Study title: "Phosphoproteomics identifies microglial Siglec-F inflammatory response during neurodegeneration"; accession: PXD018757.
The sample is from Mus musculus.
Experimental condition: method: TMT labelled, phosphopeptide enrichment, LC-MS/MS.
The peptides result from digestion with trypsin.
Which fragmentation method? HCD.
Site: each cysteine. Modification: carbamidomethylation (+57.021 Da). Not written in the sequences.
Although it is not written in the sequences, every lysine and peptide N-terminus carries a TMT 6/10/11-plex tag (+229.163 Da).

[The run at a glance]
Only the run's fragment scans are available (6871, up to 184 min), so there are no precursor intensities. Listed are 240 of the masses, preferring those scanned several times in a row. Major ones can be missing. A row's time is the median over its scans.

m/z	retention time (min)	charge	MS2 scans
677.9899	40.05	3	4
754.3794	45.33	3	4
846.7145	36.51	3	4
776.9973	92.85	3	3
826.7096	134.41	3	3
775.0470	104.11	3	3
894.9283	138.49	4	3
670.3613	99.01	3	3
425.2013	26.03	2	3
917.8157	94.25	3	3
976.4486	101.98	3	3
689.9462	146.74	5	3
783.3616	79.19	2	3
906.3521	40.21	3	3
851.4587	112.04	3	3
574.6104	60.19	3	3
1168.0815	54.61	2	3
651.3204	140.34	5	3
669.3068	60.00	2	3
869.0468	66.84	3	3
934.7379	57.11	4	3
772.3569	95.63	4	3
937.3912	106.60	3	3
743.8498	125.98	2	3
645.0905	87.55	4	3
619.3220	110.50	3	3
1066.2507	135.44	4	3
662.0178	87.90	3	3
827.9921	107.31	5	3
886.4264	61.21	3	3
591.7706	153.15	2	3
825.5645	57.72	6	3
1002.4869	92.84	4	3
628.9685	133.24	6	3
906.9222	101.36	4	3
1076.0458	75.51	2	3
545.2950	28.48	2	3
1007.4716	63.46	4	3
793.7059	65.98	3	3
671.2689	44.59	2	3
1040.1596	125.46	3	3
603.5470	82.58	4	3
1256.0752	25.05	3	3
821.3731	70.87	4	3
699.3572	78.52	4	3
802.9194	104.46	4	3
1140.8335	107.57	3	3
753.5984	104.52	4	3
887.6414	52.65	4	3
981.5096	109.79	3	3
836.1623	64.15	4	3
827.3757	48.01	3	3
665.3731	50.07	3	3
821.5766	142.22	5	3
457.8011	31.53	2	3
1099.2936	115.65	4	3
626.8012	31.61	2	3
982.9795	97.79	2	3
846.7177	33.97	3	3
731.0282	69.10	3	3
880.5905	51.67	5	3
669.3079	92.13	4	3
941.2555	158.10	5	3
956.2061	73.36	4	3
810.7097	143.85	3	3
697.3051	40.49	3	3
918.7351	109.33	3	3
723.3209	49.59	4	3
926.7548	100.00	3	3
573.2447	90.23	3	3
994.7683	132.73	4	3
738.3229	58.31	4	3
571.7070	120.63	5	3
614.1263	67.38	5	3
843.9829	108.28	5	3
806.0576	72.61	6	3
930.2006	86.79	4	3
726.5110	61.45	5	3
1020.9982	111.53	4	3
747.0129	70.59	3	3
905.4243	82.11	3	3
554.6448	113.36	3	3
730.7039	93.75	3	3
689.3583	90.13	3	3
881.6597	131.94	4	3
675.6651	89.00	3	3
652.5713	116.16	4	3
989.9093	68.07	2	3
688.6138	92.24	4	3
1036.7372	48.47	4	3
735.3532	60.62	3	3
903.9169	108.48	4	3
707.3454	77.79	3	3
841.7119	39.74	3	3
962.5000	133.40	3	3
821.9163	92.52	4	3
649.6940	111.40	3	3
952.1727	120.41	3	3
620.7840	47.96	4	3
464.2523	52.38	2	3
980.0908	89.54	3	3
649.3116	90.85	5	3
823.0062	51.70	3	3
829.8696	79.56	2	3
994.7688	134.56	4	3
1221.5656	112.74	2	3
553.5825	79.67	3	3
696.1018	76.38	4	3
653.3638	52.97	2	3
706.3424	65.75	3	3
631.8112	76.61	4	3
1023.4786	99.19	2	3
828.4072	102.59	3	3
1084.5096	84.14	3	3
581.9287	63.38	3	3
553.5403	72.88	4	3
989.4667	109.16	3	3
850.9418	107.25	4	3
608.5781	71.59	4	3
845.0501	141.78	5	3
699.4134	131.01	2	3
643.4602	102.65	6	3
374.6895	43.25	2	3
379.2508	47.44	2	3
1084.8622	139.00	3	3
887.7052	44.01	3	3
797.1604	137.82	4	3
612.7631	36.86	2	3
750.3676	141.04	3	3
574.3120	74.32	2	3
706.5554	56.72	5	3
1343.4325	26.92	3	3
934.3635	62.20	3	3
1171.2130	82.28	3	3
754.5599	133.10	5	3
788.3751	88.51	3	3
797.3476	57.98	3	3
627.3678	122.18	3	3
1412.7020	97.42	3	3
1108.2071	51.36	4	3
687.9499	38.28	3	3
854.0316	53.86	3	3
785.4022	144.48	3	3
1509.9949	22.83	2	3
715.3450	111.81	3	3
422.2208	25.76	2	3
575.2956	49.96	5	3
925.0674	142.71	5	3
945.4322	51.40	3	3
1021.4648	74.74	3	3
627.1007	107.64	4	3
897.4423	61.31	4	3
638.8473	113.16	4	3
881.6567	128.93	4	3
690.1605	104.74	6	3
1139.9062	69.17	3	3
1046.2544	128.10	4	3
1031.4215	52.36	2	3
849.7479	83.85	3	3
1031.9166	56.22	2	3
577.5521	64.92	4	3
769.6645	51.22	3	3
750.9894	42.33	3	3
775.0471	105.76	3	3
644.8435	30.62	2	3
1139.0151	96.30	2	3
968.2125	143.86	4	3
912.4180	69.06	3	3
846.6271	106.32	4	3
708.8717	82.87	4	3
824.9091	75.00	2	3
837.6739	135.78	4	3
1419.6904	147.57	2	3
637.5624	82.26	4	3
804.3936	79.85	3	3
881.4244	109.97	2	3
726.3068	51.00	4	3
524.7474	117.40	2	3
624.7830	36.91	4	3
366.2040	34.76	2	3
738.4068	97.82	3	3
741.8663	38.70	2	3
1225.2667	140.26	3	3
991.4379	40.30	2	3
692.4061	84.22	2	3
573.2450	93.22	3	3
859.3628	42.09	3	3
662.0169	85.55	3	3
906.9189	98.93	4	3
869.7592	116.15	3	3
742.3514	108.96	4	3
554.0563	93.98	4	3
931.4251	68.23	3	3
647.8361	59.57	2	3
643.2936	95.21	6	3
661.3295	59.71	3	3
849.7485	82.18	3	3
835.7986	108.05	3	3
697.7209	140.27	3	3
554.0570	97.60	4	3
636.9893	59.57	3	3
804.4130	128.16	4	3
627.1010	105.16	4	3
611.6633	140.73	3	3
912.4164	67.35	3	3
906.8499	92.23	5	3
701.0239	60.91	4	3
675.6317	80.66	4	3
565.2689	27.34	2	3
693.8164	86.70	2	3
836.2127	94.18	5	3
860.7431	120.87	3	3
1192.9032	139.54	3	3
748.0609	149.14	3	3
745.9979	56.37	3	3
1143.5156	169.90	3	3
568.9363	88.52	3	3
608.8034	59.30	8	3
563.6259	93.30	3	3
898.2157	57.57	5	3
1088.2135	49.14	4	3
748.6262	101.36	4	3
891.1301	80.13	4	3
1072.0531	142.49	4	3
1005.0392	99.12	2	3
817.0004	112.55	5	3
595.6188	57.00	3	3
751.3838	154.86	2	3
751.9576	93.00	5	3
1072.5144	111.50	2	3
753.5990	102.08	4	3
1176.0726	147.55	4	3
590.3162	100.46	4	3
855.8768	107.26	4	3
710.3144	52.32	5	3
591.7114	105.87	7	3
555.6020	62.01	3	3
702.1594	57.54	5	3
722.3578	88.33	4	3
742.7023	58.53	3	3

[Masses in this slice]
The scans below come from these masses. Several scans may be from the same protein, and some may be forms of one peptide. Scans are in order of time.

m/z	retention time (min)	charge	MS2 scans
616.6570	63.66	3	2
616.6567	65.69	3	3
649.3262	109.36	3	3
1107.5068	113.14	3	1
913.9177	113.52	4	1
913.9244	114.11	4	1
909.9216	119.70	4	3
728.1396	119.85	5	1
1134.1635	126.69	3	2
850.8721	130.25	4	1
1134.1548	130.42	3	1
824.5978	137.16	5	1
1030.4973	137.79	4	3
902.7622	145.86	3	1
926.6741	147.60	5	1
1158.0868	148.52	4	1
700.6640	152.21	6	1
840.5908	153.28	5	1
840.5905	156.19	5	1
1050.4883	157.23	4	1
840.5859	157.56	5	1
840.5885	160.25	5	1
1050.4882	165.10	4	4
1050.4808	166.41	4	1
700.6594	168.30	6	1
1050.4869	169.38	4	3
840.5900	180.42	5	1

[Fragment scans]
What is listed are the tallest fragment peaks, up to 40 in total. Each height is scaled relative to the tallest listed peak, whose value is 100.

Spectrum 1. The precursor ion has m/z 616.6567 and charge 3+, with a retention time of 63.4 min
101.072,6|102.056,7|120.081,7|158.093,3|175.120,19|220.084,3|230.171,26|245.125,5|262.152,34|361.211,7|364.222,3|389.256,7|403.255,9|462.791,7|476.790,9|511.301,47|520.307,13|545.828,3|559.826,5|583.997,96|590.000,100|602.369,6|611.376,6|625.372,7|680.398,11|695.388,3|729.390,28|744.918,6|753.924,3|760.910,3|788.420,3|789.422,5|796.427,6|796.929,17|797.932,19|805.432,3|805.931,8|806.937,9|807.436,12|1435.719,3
Hits: {"MSKFS[+79.9663]PIQESR": "99%"}
Fragment matches: immonium Q = 101.072; immonium E = 102.056; immonium F = 120.081; y1-NH3 = 158.093; y1 = 175.120; tag ion = 230.171; y2-NH3 = 245.125; y2 = 262.152; b1 = 361.211; b3++ = 403.255; b4++ = 476.790; b5-H3PO4++ = 511.301; b6-H3PO4++ = 559.826; precursor-H3PO4+++ = 583.997; b8-H3PO4++ = 680.398; y10-H3PO4++ = 695.388; y6 = 729.390; b9-H3PO4++ = 744.918

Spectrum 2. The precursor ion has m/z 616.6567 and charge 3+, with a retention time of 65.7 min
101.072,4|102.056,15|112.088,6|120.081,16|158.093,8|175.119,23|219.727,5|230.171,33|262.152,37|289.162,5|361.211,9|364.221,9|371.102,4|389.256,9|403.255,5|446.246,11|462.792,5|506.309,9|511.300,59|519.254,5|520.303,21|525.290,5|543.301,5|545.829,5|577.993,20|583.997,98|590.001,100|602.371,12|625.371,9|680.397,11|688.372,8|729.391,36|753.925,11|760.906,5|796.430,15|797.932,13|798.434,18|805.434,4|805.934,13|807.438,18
The same precursor as scan 1, but 2 min later. Shared peaks include that scan's b1, b3++, y1, y2 and y6.
Hits: {"MSKFS[+79.9663]PIQESR": "98%"}
Fragment matches: immonium Q = 101.072; immonium E = 102.056; immonium R-NH3 = 112.088; immonium F = 120.081; y1-NH3 = 158.093; y1 = 175.119; tag ion = 230.171; y2 = 262.152; b1 = 361.211; b3++ = 403.255; b5-H3PO4++ = 511.300; y4 = 519.254; precursor-H3PO4+++ = 583.997; b8-H3PO4++ = 680.397; y6 = 729.391

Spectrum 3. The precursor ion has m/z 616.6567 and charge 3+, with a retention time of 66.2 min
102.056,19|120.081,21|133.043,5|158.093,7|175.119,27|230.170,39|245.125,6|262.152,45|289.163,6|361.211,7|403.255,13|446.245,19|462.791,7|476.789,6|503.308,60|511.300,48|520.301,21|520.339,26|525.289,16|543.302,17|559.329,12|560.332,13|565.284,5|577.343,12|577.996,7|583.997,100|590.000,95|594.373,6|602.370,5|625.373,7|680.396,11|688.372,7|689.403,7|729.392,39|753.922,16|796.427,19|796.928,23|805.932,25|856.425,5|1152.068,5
The same precursor as scan 1, but 3 min later. The peaks in common include that scan's b1, b3++, b4++, y1, y2 and y6.
Hits: {"MSKFS[+79.9663]PIQESR": "99%"}
Fragment matches: immonium E = 102.056; immonium F = 120.081; y1-NH3 = 158.093; y1 = 175.119; tag ion = 230.170; y2-NH3 = 245.125; y2 = 262.152; b1 = 361.211; b3++ = 403.255; b4++ = 476.789; b5-H3PO4++ = 511.300; precursor-H3PO4+++ = 583.997; b8-H3PO4++ = 680.396; y6 = 729.392

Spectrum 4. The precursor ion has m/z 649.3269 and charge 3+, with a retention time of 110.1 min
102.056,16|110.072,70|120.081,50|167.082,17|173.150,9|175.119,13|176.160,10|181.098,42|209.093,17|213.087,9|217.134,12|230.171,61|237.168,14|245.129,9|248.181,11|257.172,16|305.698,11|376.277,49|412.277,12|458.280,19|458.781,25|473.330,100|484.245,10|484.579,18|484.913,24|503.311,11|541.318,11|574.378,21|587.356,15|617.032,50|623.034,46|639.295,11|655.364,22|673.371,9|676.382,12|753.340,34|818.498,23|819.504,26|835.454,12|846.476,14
Hits: {"S[+79.9663]LENPT[+79.9663]PPFTPK": "99%"}
Fragment matches: immonium E = 102.056; immonium F = 120.081; tag ion = 230.171; y2++ = 237.168; y1 = 376.277; b2-H3PO4 = 412.277; y6++ = 458.280; y2 = 473.330; b3-H3PO4 = 541.318; y3 = 574.378; b3 = 639.295; b4-H3PO4 = 655.364; b4 = 753.340; y5 = 818.498

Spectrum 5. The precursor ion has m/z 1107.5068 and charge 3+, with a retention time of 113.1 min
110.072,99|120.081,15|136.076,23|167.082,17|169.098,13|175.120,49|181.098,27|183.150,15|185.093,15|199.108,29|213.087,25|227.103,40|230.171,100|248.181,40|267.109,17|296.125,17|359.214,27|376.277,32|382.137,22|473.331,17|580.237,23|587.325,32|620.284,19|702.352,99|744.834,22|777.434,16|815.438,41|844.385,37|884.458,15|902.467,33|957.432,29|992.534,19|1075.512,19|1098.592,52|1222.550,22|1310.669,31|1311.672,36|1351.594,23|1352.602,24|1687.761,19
Hits: {"ELDDISLT[+79.9663]PDPEPTHEDPNYLMANER": "80%", "ELDDISLTPDPEPT[+79.9663]HEDPNYLMANER": "5%"}
The doubt is over which residue is modified.
Fragment matches (first sequence): immonium H = 110.072; immonium Y = 136.076; y1 = 175.120; int(PT-H2O) = 181.098; int(PD-CO) = 185.093; int(PT) = 199.108; int(PD) = 213.087; int(PE) = 227.103; tag ion = 230.171; int(HE) = 267.109; b1 = 359.214; int(SLT[+79.9663]) = 382.137; int(PTHED) = 580.237; b3 = 587.325; y5 = 620.284; b4 = 702.352; y12++ = 744.834; b5 = 815.438; b6-H2O = 884.458; b6 = 902.467; b8-H3PO4 = 1098.592; y10 = 1222.550; b10-H3PO4 = 1310.669; b10-H3PO4 isotope = 1311.672; y11 = 1351.594; y11 isotope = 1352.602

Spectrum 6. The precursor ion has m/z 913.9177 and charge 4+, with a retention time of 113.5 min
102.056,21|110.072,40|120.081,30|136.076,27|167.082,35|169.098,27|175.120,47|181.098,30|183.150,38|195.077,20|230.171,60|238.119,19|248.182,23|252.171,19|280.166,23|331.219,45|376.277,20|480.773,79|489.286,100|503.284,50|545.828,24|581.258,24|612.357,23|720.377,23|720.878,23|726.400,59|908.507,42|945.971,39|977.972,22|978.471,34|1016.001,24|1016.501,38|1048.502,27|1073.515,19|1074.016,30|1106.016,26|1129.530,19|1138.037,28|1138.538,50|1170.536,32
Hits: {"TPPSNLS[+79.9663]PIEDAS[+79.9663]PTEELRQAAEM[+15.9949]EELHR": "60%"}
Fragment matches: immonium E = 102.056; immonium H = 110.072; y1 = 175.120; tag ion = 230.171; b1 = 331.219; b4 = 612.357; b5 = 726.400; b7-H3PO4 = 908.507; y16-CH4SO++ = 945.971; y16++ = 977.972; y16++ isotope = 978.471

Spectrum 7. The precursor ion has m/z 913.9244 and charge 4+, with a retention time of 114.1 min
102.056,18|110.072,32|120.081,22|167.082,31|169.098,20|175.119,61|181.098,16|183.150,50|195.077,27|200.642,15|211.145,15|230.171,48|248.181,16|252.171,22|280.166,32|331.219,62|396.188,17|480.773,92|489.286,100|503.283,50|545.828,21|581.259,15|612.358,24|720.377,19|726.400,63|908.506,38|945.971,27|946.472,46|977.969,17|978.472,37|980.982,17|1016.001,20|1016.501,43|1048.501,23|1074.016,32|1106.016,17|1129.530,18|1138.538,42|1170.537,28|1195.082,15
Hits: {"TPPSNLS[+79.9663]PIEDAS[+79.9663]PTEELRQAAEM[+15.9949]EELHR": "60%"}
Fragment matches: immonium E = 102.056; immonium H = 110.072; y1 = 175.119; tag ion = 230.171; b1 = 331.219; int(PPSN) = 396.188; b4 = 612.358; b5 = 726.400; b7-H3PO4 = 908.506; y16-CH4SO++ = 945.971; y16-CH4SO++ isotope = 946.472; y16++ = 977.969; y16++ isotope = 978.472

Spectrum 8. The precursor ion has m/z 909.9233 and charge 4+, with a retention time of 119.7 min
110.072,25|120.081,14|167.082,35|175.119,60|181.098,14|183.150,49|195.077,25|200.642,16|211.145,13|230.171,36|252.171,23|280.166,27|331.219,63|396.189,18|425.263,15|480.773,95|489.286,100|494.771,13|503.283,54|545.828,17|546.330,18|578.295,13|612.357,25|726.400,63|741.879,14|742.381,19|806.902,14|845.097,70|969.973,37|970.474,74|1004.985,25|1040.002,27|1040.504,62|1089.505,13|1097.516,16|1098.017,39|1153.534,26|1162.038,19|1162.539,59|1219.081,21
Hits: {"TPPSNLS[+79.9663]PIEDAS[+79.9663]PTEELRQAAEMEELHR": "90%"}
Fragment matches: immonium H = 110.072; y1 = 175.119; tag ion = 230.171; b1 = 331.219; int(PPSN) = 396.189; y3 = 425.263; b4 = 612.357; b5 = 726.400; y12++ = 741.879; y12++ isotope = 742.381; y16++ = 969.973; y16++ isotope = 970.474; y18-H3PO4++ = 1040.002; y18-H3PO4++ isotope = 1040.504; y19-H3PO4++ = 1097.516; y19-H3PO4++ isotope = 1098.017; y20-H3PO4++ = 1162.038

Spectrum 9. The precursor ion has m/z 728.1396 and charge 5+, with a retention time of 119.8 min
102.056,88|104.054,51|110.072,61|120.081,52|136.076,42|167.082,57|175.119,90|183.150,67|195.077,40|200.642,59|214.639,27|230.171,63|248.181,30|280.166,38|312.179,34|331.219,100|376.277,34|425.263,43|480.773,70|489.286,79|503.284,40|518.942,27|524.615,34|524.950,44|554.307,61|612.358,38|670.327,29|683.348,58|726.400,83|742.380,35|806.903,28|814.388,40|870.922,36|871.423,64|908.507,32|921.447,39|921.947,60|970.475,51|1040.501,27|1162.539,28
Same neutral mass as scan 8, in a different charge state and at about the same time. The peaks in common include that scan's b1, b4, b5, y1 and y3.
Hits: {"TPPSNLS[+79.9663]PIEDAS[+79.9663]PTEELRQAAEMEELHR": "80%", "TPPSNLS[+79.9663]PIEDASPT[+79.9663]EELRQAAEMEELHR": "10%"}
The doubt is over which residue is modified.
Fragment matches (first sequence): immonium E = 102.056; immonium M = 104.054; immonium H = 110.072; y1 = 175.119; tag ion = 230.171; y2 = 312.179; b1 = 331.219; y3 = 425.263; y4 = 554.307; b4 = 612.358; y5 = 683.348; b5 = 726.400; y6 = 814.388; y14++ = 870.922; y14++ isotope = 871.423; b7-H3PO4 = 908.507; y15++ = 921.447; y15++ isotope = 921.947

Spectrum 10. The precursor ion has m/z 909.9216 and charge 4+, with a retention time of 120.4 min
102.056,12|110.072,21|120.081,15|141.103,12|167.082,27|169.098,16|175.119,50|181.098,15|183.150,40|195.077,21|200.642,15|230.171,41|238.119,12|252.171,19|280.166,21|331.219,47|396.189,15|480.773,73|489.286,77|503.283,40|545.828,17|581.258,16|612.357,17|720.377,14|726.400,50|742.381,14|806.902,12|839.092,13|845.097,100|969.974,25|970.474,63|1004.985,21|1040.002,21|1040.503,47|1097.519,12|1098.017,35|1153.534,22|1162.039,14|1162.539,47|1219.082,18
The same precursor as scan 8. The peaks in common include that scan's b1, b4, b5, y1 and y16++.
Hits: {"TPPSNLS[+79.9663]PIEDAS[+79.9663]PTEELRQAAEMEELHR": "90%"}
Fragment matches: immonium E = 102.056; immonium H = 110.072; y1 = 175.119; tag ion = 230.171; b1 = 331.219; int(PPSN) = 396.189; b4 = 612.357; b5 = 726.400; y16++ = 969.974; y18-H3PO4++ = 1040.002; y18-H3PO4++ isotope = 1040.503; y19-H3PO4++ = 1097.519; y20-H3PO4++ = 1162.039

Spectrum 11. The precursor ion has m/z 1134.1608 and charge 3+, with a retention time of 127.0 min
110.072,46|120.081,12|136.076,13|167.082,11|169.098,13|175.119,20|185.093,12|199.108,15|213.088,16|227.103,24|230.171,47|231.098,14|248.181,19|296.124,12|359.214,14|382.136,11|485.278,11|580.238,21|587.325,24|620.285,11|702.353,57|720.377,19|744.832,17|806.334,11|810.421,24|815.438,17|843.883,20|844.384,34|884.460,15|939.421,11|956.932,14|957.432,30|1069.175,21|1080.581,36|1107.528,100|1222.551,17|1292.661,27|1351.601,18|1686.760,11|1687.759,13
Hits: {"ELDDIS[+79.9663]LT[+79.9663]PDPEPTHEDPNYLMANER": "99%"}
Fragment matches: immonium H = 110.072; immonium Y = 136.076; y1 = 175.119; int(PD-CO) = 185.093; int(PT) = 199.108; int(PD) = 213.088; int(PE) = 227.103; tag ion = 230.171; b1 = 359.214; int(HED) = 382.136; int(PTHED) = 580.238; b3 = 587.325; y5 = 620.285; b4 = 702.353; y12++ = 744.832; b5 = 815.438; y14++ = 843.883; y14++ isotope = 844.384; b6-H3PO4 = 884.460; y16++ = 956.932; y16++ isotope = 957.432; y9 = 1107.528; y10 = 1222.551; y11 = 1351.601; y14 = 1686.760; y14 isotope = 1687.759

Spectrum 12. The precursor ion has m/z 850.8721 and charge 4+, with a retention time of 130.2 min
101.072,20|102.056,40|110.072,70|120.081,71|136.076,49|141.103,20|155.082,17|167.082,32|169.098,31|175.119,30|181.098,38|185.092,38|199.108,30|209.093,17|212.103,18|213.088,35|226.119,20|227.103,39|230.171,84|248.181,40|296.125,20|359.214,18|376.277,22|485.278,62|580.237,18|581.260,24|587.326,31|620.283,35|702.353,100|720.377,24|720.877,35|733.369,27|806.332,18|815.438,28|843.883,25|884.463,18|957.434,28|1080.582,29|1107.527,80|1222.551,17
Same neutral mass as scan 11, in a different charge state, but 3 min later. Recurring here: that scan's b3, b4, b5, y1, y5, y9, y10 and y14++.
Hits: {"ELDDIS[+79.9663]LT[+79.9663]PDPEPTHEDPNYLMANER": "90%"}
Fragment matches: immonium E = 102.056; immonium H = 110.072; immonium Y = 136.076; y1 = 175.119; tag ion = 230.171; b1 = 359.214; int(PTHED) = 580.237; b3 = 587.326; y5 = 620.283; b4 = 702.353; y6 = 733.369; b5 = 815.438; y14++ = 843.883; b6-H3PO4 = 884.463; y9 = 1107.527; y10 = 1222.551

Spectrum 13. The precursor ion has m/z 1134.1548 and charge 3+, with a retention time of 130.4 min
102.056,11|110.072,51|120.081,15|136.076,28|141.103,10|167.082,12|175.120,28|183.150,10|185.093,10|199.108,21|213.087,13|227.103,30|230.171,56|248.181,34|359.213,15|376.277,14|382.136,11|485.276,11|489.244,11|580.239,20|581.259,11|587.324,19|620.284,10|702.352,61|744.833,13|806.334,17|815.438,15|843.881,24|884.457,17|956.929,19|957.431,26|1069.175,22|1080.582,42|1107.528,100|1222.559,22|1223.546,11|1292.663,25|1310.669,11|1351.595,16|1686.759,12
The same neutral mass as scan 12, at another charge and at about the same time. Shared peaks include scan 12's b3, b4, b5, y1, y5, y9, y10 and y14++.
Hits: {"ELDDIS[+79.9663]LT[+79.9663]PDPEPTHEDPNYLMANER": "99%"}
Fragment matches: immonium E = 102.056; immonium H = 110.072; immonium Y = 136.076; y1 = 175.120; int(PD-CO) = 185.093; int(PT) = 199.108; int(PD) = 213.087; int(PE) = 227.103; tag ion = 230.171; b1 = 359.213; int(HED) = 382.136; y4 = 489.244; int(PTHED) = 580.239; b3 = 587.324; y5 = 620.284; b4 = 702.352; y12++ = 744.833; b5 = 815.438; y14++ = 843.881; b6-H3PO4 = 884.457; y16++ = 956.929; y16++ isotope = 957.431; y9 = 1107.528; y10 = 1222.559; y11 = 1351.595; y14 = 1686.759

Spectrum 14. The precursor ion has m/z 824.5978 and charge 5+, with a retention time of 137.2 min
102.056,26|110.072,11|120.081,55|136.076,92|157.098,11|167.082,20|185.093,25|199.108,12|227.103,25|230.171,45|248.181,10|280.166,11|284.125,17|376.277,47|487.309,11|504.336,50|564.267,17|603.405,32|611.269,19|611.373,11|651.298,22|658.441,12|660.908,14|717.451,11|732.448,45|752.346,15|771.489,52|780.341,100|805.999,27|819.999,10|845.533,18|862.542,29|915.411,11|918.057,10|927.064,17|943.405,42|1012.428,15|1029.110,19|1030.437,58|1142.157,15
Hits: {"SSCSEYSPS[+79.9663]IESDPEGFEIS[+79.9663]PEKIIEVQK": "50%", "SSCSEYSPSIES[+79.9663]DPEGFEIS[+79.9663]PEKIIEVQK": "45%"}
The doubt is over which residue is modified.
Fragment matches (first sequence): immonium E = 102.056; immonium F = 120.081; immonium Y = 136.076; int(SP-CO) = 157.098; int(SP-H2O) = 167.082; int(SP) = 185.093; int(PE-CO) = 199.108; int(PE) = 227.103; tag ion = 230.171; int(PEG) = 284.125; y1 = 376.277; y2-NH3 = 487.309; y2 = 504.336; b3 = 564.267; y3 = 603.405; b4 = 651.298; y7++ = 658.441; y4 = 732.448; a5 = 752.346; y9++ = 771.489; b5 = 780.341; y10-H3PO4++ = 805.999; y5 = 845.533; y11-H3PO4++ = 862.542; a6 = 915.411; y12-H3PO4++ = 927.064; b6 = 943.405; b7-H2O = 1012.428; y14-H3PO4++ = 1029.110; b7 = 1030.437; y16-H3PO4++ = 1142.157

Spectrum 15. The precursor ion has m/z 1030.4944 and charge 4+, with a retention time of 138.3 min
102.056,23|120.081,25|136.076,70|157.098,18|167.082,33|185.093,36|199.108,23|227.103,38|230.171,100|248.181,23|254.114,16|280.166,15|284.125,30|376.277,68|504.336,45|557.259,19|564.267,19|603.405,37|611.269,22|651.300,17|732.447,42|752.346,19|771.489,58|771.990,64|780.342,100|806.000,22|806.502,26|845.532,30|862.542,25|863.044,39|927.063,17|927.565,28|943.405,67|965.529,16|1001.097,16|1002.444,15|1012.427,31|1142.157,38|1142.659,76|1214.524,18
Hits: {"SSCSEYS[+79.9663]PSIESDPEGFEIS[+79.9663]PEKIIEVQK": "50%", "SSCSEYSPSIES[+79.9663]DPEGFEIS[+79.9663]PEKIIEVQK": "40%"}
The doubt is over which residue is modified.
Fragment matches (first sequence): immonium E = 102.056; immonium F = 120.081; immonium Y = 136.076; int(PS-CO) = 157.098; int(PS-H2O) = 167.082; int(PS) = 185.093; int(PE-CO) = 199.108; int(PE) = 227.103; tag ion = 230.171; int(PEG) = 284.125; y1 = 376.277; y2 = 504.336; b3 = 564.267; y3 = 603.405; b4 = 651.300; y4 = 732.447; a5 = 752.346; y9++ = 771.489; y9++ isotope = 771.990; b5 = 780.342; y10-H3PO4++ = 806.000; y10-H3PO4++ isotope = 806.502; y5 = 845.532; y11-H3PO4++ = 862.542; y11-H3PO4++ isotope = 863.044; y12-H3PO4++ = 927.063; y12-H3PO4++ isotope = 927.565; b6 = 943.405; b7-H3PO4 = 1012.427; y16-H3PO4++ = 1142.157; y16-H3PO4++ isotope = 1142.659

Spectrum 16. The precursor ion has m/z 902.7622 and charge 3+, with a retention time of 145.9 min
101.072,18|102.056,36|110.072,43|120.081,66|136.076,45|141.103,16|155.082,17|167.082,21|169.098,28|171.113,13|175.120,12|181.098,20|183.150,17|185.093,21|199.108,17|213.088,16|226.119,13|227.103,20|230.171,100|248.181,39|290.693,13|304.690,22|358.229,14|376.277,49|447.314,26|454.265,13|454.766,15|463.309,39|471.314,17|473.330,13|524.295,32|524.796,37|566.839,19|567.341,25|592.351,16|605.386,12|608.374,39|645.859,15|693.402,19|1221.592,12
Hits: {"QHLLY[+79.9663]QQEEERQAQFM[+15.9949]M[+15.9949]R": "60%"}
Fragment matches: immonium Q = 101.072; immonium E = 102.056; immonium H = 110.072; immonium F = 120.081; immonium Y = 136.076; y1 = 175.120; tag ion = 230.171; b3++ = 304.690; b1 = 358.229; b3 = 608.374

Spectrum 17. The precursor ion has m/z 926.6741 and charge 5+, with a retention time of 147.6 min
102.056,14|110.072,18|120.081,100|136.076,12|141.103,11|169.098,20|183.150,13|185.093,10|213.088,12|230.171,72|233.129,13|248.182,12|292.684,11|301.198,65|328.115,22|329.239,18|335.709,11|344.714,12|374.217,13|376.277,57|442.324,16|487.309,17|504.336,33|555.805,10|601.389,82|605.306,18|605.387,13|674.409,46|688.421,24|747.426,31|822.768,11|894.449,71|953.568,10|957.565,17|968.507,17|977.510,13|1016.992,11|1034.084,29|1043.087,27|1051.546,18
Hits: {"VLYS[+79.9663]PIS[+79.9663]PLS[+79.9663]PGHALEPAFVPYEKPLPDDISPQK": "85%"}
Fragment matches: immonium E = 102.056; immonium H = 110.072; immonium F = 120.081; immonium Y = 136.076; int(PA-CO) = 141.103; int(PA) = 169.098; int(SP) = 185.093; int(PD) = 213.088; tag ion = 230.171; y3-NH3++ = 292.684; y3++ = 301.198; int(PDD) = 328.115; b1 = 329.239; y4-H2O++ = 335.709; y4++ = 344.714; y1 = 376.277; b2 = 442.324; y2-NH3 = 487.309; y2 = 504.336; y8-H2O++ = 555.805; y3 = 601.389; int(PGHALE) = 605.306; b3 = 605.387; b4-H3PO4 = 674.409; y4 = 688.421; int(PYEK) = 747.426; int(PYEKPL) = 957.565; b16-H3PO4++ = 1016.992; y14-H2O++ = 1034.084; y14++ = 1043.087; b7-H3PO4 = 1051.546

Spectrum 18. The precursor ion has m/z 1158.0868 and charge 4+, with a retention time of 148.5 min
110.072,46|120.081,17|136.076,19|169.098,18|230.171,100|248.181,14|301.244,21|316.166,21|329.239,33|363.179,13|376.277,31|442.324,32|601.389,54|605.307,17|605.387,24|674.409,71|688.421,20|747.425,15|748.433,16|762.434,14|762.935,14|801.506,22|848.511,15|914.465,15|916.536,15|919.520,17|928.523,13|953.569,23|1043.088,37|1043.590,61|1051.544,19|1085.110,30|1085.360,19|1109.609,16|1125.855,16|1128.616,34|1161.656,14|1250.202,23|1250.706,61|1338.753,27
Same neutral mass as scan 17, in a different charge state. The peaks in common include scan 17's b1, b2, b3, y1, y3, y4 and y14++.
Hits: {"VLYS[+79.9663]PIS[+79.9663]PLS[+79.9663]PGHALEPAFVPYEKPLPDDISPQK": "90%"}
Fragment matches: immonium H = 110.072; immonium F = 120.081; immonium Y = 136.076; int(PA) = 169.098; tag ion = 230.171; a1 = 301.244; int(PAF) = 316.166; b1 = 329.239; int(PGHA) = 363.179; y1 = 376.277; b2 = 442.324; y3 = 601.389; int(PGHALE) = 605.307; b3 = 605.387; b4-H3PO4 = 674.409; y4 = 688.421; int(PYEK) = 747.425; y5 = 801.506; y11++ = 848.511; y6 = 916.536; y14++ = 1043.088; y14++ isotope = 1043.590; b7-H3PO4 = 1051.544; y8 = 1128.616; y18++ = 1250.202; y18++ isotope = 1250.706; y10 = 1338.753

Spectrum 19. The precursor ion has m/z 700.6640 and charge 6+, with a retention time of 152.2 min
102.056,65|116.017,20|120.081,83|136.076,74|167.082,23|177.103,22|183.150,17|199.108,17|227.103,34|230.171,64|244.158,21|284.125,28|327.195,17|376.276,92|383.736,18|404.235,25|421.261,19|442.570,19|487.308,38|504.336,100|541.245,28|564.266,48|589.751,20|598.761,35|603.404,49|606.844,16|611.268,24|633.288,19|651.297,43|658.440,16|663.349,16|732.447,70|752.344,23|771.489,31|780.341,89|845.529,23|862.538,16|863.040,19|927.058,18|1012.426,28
Hits: {"SSCSEYS[+79.9663]PSIES[+79.9663]DPEGFEIS[+79.9663]PEKIIEVQK": "70%", "SSCSEYS[+79.9663]PS[+79.9663]IESDPEGFEIS[+79.9663]PEKIIEVQK": "25%"}
The doubt is over which residue is modified.
Fragment matches (first sequence): immonium E = 102.056; immonium F = 120.081; immonium Y = 136.076; int(PE-CO) = 199.108; int(PE) = 227.103; tag ion = 230.171; y2-NH3++ = 244.158; int(PEG) = 284.125; y1 = 376.276; b2 = 404.235; y2-NH3 = 487.308; y2 = 504.336; b3 = 564.266; y3 = 603.404; b4-H2O = 633.288; b4 = 651.297; y7++ = 658.440; y4 = 732.447; a5 = 752.344; y9++ = 771.489; b5 = 780.341; y5 = 845.529; y11-H3PO4++ = 862.538; y11-H3PO4++ isotope = 863.040; y12-H3PO4++ = 927.058; b7-H3PO4 = 1012.426

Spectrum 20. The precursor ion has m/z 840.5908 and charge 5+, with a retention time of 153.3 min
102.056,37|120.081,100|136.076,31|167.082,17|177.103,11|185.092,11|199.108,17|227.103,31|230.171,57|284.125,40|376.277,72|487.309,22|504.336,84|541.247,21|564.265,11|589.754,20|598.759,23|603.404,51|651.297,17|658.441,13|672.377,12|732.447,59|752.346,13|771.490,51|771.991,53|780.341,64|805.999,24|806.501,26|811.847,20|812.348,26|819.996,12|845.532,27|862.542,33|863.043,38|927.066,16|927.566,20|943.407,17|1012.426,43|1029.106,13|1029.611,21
Hits: {"SSCSEYS[+79.9663]PSIES[+79.9663]DPEGFEIS[+79.9663]PEKIIEVQK": "80%", "SSCSEYS[+79.9663]PS[+79.9663]IESDPEGFEIS[+79.9663]PEKIIEVQK": "15%"}
The doubt is over which residue is modified.
Fragment matches (first sequence): immonium E = 102.056; immonium F = 120.081; immonium Y = 136.076; int(PS-H2O) = 167.082; int(PS) = 185.092; int(PE-CO) = 199.108; int(PE) = 227.103; tag ion = 230.171; int(PEG) = 284.125; y1 = 376.277; y2-NH3 = 487.309; y2 = 504.336; b3 = 564.265; y3 = 603.404; b4 = 651.297; y7++ = 658.441; y4 = 732.447; a5 = 752.346; y9++ = 771.490; y9++ isotope = 771.991; b5 = 780.341; y10-H3PO4++ = 805.999; y10-H3PO4++ isotope = 806.501; y5 = 845.532; y11-H3PO4++ = 862.542; y11-H3PO4++ isotope = 863.043; y12-H3PO4++ = 927.066; y12-H3PO4++ isotope = 927.566; b6 = 943.407; b7-H3PO4 = 1012.426; y14-H3PO4++ = 1029.106; y14-H3PO4++ isotope = 1029.611

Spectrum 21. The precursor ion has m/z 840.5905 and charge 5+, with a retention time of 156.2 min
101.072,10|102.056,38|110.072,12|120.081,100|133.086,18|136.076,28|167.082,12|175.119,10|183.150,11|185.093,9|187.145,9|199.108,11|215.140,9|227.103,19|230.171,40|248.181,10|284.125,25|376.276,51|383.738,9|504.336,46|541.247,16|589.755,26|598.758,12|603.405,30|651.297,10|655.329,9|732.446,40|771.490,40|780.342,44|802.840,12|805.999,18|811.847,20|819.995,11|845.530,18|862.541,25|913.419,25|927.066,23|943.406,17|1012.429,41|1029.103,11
Hits: {"SSCSEYS[+79.9663]PSIES[+79.9663]DPEGFEIS[+79.9663]PEKIIEVQK": "80%", "SSCSEYS[+79.9663]PS[+79.9663]IESDPEGFEIS[+79.9663]PEKIIEVQK": "15%"}
The doubt is over which residue is modified.
Fragment matches (first sequence): immonium Q = 101.072; immonium E = 102.056; immonium F = 120.081; immonium Y = 136.076; int(PS-H2O) = 167.082; int(PS) = 185.093; int(PE-CO) = 199.108; int(PE) = 227.103; tag ion = 230.171; int(PEG) = 284.125; y1 = 376.276; y2 = 504.336; y3 = 603.405; b4 = 651.297; y4 = 732.446; y9++ = 771.490; b5 = 780.342; y10-H3PO4++ = 805.999; y5 = 845.530; y11-H3PO4++ = 862.541; y12-H3PO4++ = 927.066; b6 = 943.406; b7-H3PO4 = 1012.429; y14-H3PO4++ = 1029.103

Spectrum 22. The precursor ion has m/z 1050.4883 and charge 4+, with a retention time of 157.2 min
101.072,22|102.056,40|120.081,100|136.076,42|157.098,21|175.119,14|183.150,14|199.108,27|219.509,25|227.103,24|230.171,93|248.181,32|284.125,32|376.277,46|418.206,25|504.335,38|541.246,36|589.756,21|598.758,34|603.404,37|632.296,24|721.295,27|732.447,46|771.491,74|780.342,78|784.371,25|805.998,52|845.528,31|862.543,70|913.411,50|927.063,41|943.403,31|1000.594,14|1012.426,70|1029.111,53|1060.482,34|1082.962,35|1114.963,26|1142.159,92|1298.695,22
Hits: {"SSCSEYS[+79.9663]PSIES[+79.9663]DPEGFEIS[+79.9663]PEKIIEVQK": "80%", "SSCSEYS[+79.9663]PS[+79.9663]IESDPEGFEIS[+79.9663]PEKIIEVQK": "15%"}
The doubt is over which residue is modified.
Fragment matches (first sequence): immonium Q = 101.072; immonium E = 102.056; immonium F = 120.081; immonium Y = 136.076; int(PE-CO) = 199.108; int(PE) = 227.103; tag ion = 230.171; int(PEG) = 284.125; y1 = 376.277; y2 = 504.335; y3 = 603.404; y4 = 732.447; y9++ = 771.491; b5 = 780.342; y10-H3PO4++ = 805.998; y5 = 845.528; y11-H3PO4++ = 862.543; y12-H3PO4++ = 927.063; b6 = 943.403; y13-H3PO4++ = 1000.594; b7-H3PO4 = 1012.426; y14-H3PO4++ = 1029.111; y16-H3PO4++ = 1142.159

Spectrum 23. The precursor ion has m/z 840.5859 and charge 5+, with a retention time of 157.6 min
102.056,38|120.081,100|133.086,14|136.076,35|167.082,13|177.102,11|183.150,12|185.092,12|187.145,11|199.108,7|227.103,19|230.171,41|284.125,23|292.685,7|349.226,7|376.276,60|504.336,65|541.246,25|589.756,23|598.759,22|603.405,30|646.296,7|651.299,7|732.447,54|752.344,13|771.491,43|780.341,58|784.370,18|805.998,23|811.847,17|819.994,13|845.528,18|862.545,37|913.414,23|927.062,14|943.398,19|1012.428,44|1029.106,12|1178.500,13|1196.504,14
Hits: {"SSCSEYS[+79.9663]PSIES[+79.9663]DPEGFEIS[+79.9663]PEKIIEVQK": "90%"}
Fragment matches: immonium E = 102.056; immonium F = 120.081; immonium Y = 136.076; int(PS-H2O) = 167.082; int(PS) = 185.092; int(PE-CO) = 199.108; int(PE) = 227.103; tag ion = 230.171; int(PEG) = 284.125; y1 = 376.276; y2 = 504.336; y3 = 603.405; b4 = 651.299; y4 = 732.447; a5 = 752.344; y9++ = 771.491; b5 = 780.341; y10-H3PO4++ = 805.998; y5 = 845.528; y11-H3PO4++ = 862.545; y12-H3PO4++ = 927.062; b6 = 943.398; b7-H3PO4 = 1012.428; y14-H3PO4++ = 1029.106; b9-H3PO4 = 1196.504

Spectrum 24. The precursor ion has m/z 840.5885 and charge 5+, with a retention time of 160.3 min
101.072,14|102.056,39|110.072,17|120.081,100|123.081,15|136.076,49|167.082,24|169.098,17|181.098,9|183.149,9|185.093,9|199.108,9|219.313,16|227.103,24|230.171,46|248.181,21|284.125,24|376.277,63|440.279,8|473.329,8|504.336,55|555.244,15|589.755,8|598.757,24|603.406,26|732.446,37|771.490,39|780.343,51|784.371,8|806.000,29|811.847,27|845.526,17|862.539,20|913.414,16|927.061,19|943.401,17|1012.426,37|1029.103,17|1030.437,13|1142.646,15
Hits: {"SSCSEYS[+79.9663]PSIES[+79.9663]DPEGFEIS[+79.9663]PEKIIEVQK": "45%", "SSCSEYSPS[+79.9663]IES[+79.9663]DPEGFEIS[+79.9663]PEKIIEVQK": "30%", "SSCSEYS[+79.9663]PS[+79.9663]IESDPEGFEIS[+79.9663]PEKIIEVQK": "10%"}
The doubt is over which residue is modified.
Fragment matches (first sequence): immonium Q = 101.072; immonium E = 102.056; immonium F = 120.081; immonium Y = 136.076; int(PS-H2O) = 167.082; int(PS) = 185.093; int(PE-CO) = 199.108; int(PE) = 227.103; tag ion = 230.171; int(PEG) = 284.125; y1 = 376.277; y2 = 504.336; y3 = 603.406; y4 = 732.446; y9++ = 771.490; b5 = 780.343; y10-H3PO4++ = 806.000; y5 = 845.526; y11-H3PO4++ = 862.539; y12-H3PO4++ = 927.061; b6 = 943.401; b7-H3PO4 = 1012.426; y14-H3PO4++ = 1029.103

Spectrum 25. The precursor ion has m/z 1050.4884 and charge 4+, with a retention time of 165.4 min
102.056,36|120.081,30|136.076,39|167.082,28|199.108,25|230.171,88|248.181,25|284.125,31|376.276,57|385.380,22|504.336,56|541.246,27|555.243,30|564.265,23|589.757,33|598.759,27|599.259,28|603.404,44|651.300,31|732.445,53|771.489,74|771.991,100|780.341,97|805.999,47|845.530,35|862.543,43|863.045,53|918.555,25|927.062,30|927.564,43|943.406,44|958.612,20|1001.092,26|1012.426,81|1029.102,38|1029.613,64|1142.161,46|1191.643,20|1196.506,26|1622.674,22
The same neutral mass as scan 23, in a different charge state, but 8 min later. Shared peaks include that scan's b5, b6, y1, y2, y3, y4, y5 and y9++.
Hits: {"SSCSEYS[+79.9663]PSIES[+79.9663]DPEGFEIS[+79.9663]PEKIIEVQK": "95%"}
Fragment matches: immonium E = 102.056; immonium F = 120.081; immonium Y = 136.076; tag ion = 230.171; int(PEG) = 284.125; y1 = 376.276; y2 = 504.336; b3 = 564.265; y3 = 603.404; b4 = 651.300; y4 = 732.445; y9++ = 771.489; y9++ isotope = 771.991; b5 = 780.341; y10-H3PO4++ = 805.999; y5 = 845.530; y11-H3PO4++ = 862.543; y11-H3PO4++ isotope = 863.045; y12-H3PO4++ = 927.062; y12-H3PO4++ isotope = 927.564; b6 = 943.406; y6 = 958.612; b7-H3PO4 = 1012.426; y14-H3PO4++ = 1029.102; y14-H3PO4++ isotope = 1029.613; y16-H3PO4++ = 1142.161; b9-H3PO4 = 1196.506

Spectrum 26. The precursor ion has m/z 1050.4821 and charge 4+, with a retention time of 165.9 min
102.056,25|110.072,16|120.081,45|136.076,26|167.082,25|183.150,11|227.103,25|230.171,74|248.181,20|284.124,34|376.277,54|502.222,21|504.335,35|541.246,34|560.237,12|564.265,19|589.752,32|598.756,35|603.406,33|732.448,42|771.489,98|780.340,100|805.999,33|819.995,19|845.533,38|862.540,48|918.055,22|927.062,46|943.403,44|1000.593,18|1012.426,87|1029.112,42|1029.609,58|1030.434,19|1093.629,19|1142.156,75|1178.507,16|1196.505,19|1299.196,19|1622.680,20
The same neutral mass as scan 23, at another charge, but 8 min later. A modification may sit on another residue here, which would move the fragments between the two sites. Shared peaks include that scan's b5, b6, y1, y2, y3, y4, y5 and y9++.
Hits: {"SSCSEYSPS[+79.9663]IES[+79.9663]DPEGFEIS[+79.9663]PEKIIEVQK": "75%", "SSCSEYS[+79.9663]PSIES[+79.9663]DPEGFEIS[+79.9663]PEKIIEVQK": "20%"}
The doubt is over which residue is modified.
Fragment matches (first sequence): immonium E = 102.056; immonium F = 120.081; immonium Y = 136.076; int(PE) = 227.103; tag ion = 230.171; int(PEG) = 284.124; y1 = 376.277; y2 = 504.335; int(PEGFE) = 560.237; b3 = 564.265; y3 = 603.406; y4 = 732.448; y9++ = 771.489; b5 = 780.340; y10-H3PO4++ = 805.999; y5 = 845.533; y11-H3PO4++ = 862.540; y12-H3PO4++ = 927.062; b6 = 943.403; y13-H3PO4++ = 1000.593; b7-H2O = 1012.426; y14-H3PO4++ = 1029.112; y14-H3PO4++ isotope = 1029.609; b7 = 1030.434; y15-H3PO4++ = 1093.629; y16-H3PO4++ = 1142.156; b9-H3PO4 = 1196.505

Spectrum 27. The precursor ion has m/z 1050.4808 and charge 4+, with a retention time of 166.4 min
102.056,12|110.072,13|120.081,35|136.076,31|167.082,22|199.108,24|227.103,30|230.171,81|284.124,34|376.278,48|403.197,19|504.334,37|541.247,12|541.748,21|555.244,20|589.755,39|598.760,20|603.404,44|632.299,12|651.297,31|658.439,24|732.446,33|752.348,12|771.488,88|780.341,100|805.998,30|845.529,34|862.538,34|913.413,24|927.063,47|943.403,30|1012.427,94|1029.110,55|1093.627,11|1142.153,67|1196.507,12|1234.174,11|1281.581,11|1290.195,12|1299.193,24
Same neutral mass as scan 23, in a different charge state, but 9 min later. Shared peaks include scan 23's b5, b6, y1, y2, y3, y4, y5 and y9++.
Hits: {"SSCSEYS[+79.9663]PSIES[+79.9663]DPEGFEIS[+79.9663]PEKIIEVQK": "95%"}
Fragment matches: immonium E = 102.056; immonium F = 120.081; immonium Y = 136.076; int(PE-CO) = 199.108; int(PE) = 227.103; tag ion = 230.171; int(PEG) = 284.124; y1 = 376.278; y2 = 504.334; y3 = 603.404; b4 = 651.297; y7++ = 658.439; y4 = 732.446; a5 = 752.348; y9++ = 771.488; b5 = 780.341; y10-H3PO4++ = 805.998; y5 = 845.529; y11-H3PO4++ = 862.538; y12-H3PO4++ = 927.063; b6 = 943.403; b7-H3PO4 = 1012.427; y14-H3PO4++ = 1029.110; y15-H3PO4++ = 1093.627; y16-H3PO4++ = 1142.153; b9-H3PO4 = 1196.507

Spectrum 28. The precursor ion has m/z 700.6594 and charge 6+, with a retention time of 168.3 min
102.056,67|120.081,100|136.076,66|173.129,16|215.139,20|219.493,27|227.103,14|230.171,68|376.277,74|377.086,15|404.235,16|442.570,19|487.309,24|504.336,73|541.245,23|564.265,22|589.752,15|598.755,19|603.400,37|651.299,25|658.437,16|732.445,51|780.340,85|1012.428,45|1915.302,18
Same neutral mass as scan 25, in a different charge state, but 3 min later. The peaks in common include scan 25's b3, b4, b5, y1, y2, y3 and y4.
Hits: {"SSCSEYS[+79.9663]PSIES[+79.9663]DPEGFEIS[+79.9663]PEKIIEVQK": "65%", "SSCSEYS[+79.9663]PS[+79.9663]IESDPEGFEIS[+79.9663]PEKIIEVQK": "15%", "SSCSEYS[+79.9663]PS[+79.9663]IES[+79.9663]DPEGFEISPEKIIEVQK": "5%"}
The doubt is over which residue is modified.
Fragment matches (first sequence): immonium E = 102.056; immonium F = 120.081; immonium Y = 136.076; int(PE) = 227.103; tag ion = 230.171; y1 = 376.277; b2 = 404.235; y2-NH3 = 487.309; y2 = 504.336; b3 = 564.265; y3 = 603.400; b4 = 651.299; y7++ = 658.437; y4 = 732.445; b5 = 780.340; b7-H3PO4 = 1012.428

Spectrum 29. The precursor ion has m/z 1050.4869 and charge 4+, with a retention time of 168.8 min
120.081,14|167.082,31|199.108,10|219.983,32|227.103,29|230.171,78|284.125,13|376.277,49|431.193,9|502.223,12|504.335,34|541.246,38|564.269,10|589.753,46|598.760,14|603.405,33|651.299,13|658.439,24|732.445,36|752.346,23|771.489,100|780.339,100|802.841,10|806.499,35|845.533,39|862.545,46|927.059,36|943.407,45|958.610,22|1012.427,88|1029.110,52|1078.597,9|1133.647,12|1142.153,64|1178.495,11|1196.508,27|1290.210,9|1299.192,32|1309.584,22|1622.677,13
Same precursor as scan 25, but 3 min later. Recurring here: scan 25's b6, y1, y2, y3, y4, y5, y6 and y9++.
Hits: {"SSCSEYS[+79.9663]PSIES[+79.9663]DPEGFEIS[+79.9663]PEKIIEVQK": "90%", "SSCSEYSPS[+79.9663]IES[+79.9663]DPEGFEIS[+79.9663]PEKIIEVQK": "5%"}
The doubt is over which residue is modified.
Fragment matches (first sequence): immonium F = 120.081; int(PE-CO) = 199.108; int(PE) = 227.103; tag ion = 230.171; int(PEG) = 284.125; y1 = 376.277; int(PEGF) = 431.193; y2 = 504.335; b3 = 564.269; y3 = 603.405; b4 = 651.299; y7++ = 658.439; y4 = 732.445; a5 = 752.346; y9++ = 771.489; b5 = 780.339; y5 = 845.533; y11-H3PO4++ = 862.545; y12-H3PO4++ = 927.059; b6 = 943.407; y6 = 958.610; b7-H3PO4 = 1012.427; y14-H3PO4++ = 1029.110; y16-H3PO4++ = 1142.153; b9-H3PO4 = 1196.508; b10-H3PO4 = 1309.584

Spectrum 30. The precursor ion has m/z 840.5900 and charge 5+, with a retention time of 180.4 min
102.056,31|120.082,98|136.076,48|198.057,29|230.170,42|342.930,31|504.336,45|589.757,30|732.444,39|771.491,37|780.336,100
Hits: {"SSCSEYS[+79.9663]PSIES[+79.9663]DPEGFEIS[+79.9663]PEKIIEVQK": "15%", "SSCSEYS[+79.9663]PS[+79.9663]IESDPEGFEIS[+79.9663]PEKIIEVQK": "15%", "SSCSEY[+79.9663]S[+79.9663]PSIESDPEGFEIS[+79.9663]PEKIIEVQK": "10%"}
The doubt is over which residue is modified.
Fragment matches (first sequence): immonium E = 102.056; immonium F = 120.082; immonium Y = 136.076; tag ion = 230.170; y2 = 504.336; y4 = 732.444; y9++ = 771.491; b5 = 780.336

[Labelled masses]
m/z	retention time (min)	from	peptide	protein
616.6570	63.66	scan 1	MSKFS[+79.9663]PIQESR	Pclo
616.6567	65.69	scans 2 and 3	MSKFS[+79.9663]PIQESR	Pclo
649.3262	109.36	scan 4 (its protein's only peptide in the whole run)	S[+79.9663]LENPT[+79.9663]PPFTPK	Arhgef11 (rests on one peptide)
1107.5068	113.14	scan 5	ELDDISLT[+79.9663]PDPEPTHEDPNYLMANER (site uncertain)	Rufy3
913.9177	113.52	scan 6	TPPSNLS[+79.9663]PIEDAS[+79.9663]PTEELRQAAEM[+15.9949]EELHR (uncertain)	Pclo (or a close relative), if the peptide is right
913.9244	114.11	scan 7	TPPSNLS[+79.9663]PIEDAS[+79.9663]PTEELRQAAEM[+15.9949]EELHR (uncertain)	Pclo (or a close relative), if the peptide is right
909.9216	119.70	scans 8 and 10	TPPSNLS[+79.9663]PIEDAS[+79.9663]PTEELRQAAEMEELHR	Pclo (or a close relative)
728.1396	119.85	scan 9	TPPSNLS[+79.9663]PIEDAS[+79.9663]PTEELRQAAEMEELHR (site uncertain)	Pclo (or a close relative)
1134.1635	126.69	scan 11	ELDDIS[+79.9663]LT[+79.9663]PDPEPTHEDPNYLMANER	Rufy3
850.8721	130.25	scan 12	ELDDIS[+79.9663]LT[+79.9663]PDPEPTHEDPNYLMANER	Rufy3
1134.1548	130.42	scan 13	ELDDIS[+79.9663]LT[+79.9663]PDPEPTHEDPNYLMANER	Rufy3
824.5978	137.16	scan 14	SSCSEYSPS[+79.9663]IESDPEGFEIS[+79.9663]PEKIIEVQK (site uncertain)	Pclo
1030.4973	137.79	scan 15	SSCSEYS[+79.9663]PSIESDPEGFEIS[+79.9663]PEKIIEVQK (site uncertain)	Pclo
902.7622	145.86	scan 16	QHLLY[+79.9663]QQEEERQAQFM[+15.9949]M[+15.9949]R (uncertain)	Pclo, if the peptide is right
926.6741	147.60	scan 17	VLYS[+79.9663]PIS[+79.9663]PLS[+79.9663]PGHALEPAFVPYEKPLPDDISPQK	Pclo
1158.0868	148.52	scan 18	VLYS[+79.9663]PIS[+79.9663]PLS[+79.9663]PGHALEPAFVPYEKPLPDDISPQK	Pclo
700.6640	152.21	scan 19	SSCSEYS[+79.9663]PSIES[+79.9663]DPEGFEIS[+79.9663]PEKIIEVQK (site uncertain)	Pclo
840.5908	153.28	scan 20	SSCSEYS[+79.9663]PSIES[+79.9663]DPEGFEIS[+79.9663]PEKIIEVQK (site uncertain)	Pclo
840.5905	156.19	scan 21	SSCSEYS[+79.9663]PSIES[+79.9663]DPEGFEIS[+79.9663]PEKIIEVQK (site uncertain)	Pclo
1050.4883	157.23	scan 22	SSCSEYS[+79.9663]PSIES[+79.9663]DPEGFEIS[+79.9663]PEKIIEVQK (site uncertain)	Pclo
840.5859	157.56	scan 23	SSCSEYS[+79.9663]PSIES[+79.9663]DPEGFEIS[+79.9663]PEKIIEVQK	Pclo
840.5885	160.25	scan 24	SSCSEYS[+79.9663]PSIES[+79.9663]DPEGFEIS[+79.9663]PEKIIEVQK (site uncertain)	Pclo
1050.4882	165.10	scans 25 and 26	SSCSEYS[+79.9663]PSIES[+79.9663]DPEGFEIS[+79.9663]PEKIIEVQK	Pclo
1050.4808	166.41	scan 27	SSCSEYS[+79.9663]PSIES[+79.9663]DPEGFEIS[+79.9663]PEKIIEVQK	Pclo
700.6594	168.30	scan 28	SSCSEYS[+79.9663]PSIES[+79.9663]DPEGFEIS[+79.9663]PEKIIEVQK (site uncertain)	Pclo
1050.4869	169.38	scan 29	SSCSEYS[+79.9663]PSIES[+79.9663]DPEGFEIS[+79.9663]PEKIIEVQK (site uncertain)	Pclo
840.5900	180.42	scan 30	SSCSEYS[+79.9663]PSIES[+79.9663]DPEGFEIS[+79.9663]PEKIIEVQK (only a guess)	Pclo, if the peptide is right

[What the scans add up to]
- Scans 1, 2, 3, 8, 9, 10, 14, 15, 17, 18, 19, 20, 21, 22, 23, 24, 25, 26, 27, 28 and 29: 4 peptides of Protein piccolo (Pclo, Q9QYX7). These scans cover residues 1760-1817, 3552-3585 and 4128-4138 of its 5068 residues. 1 of the peptides could also come from a close relative. Scans 6, 7, 16 and 30 may belong here too.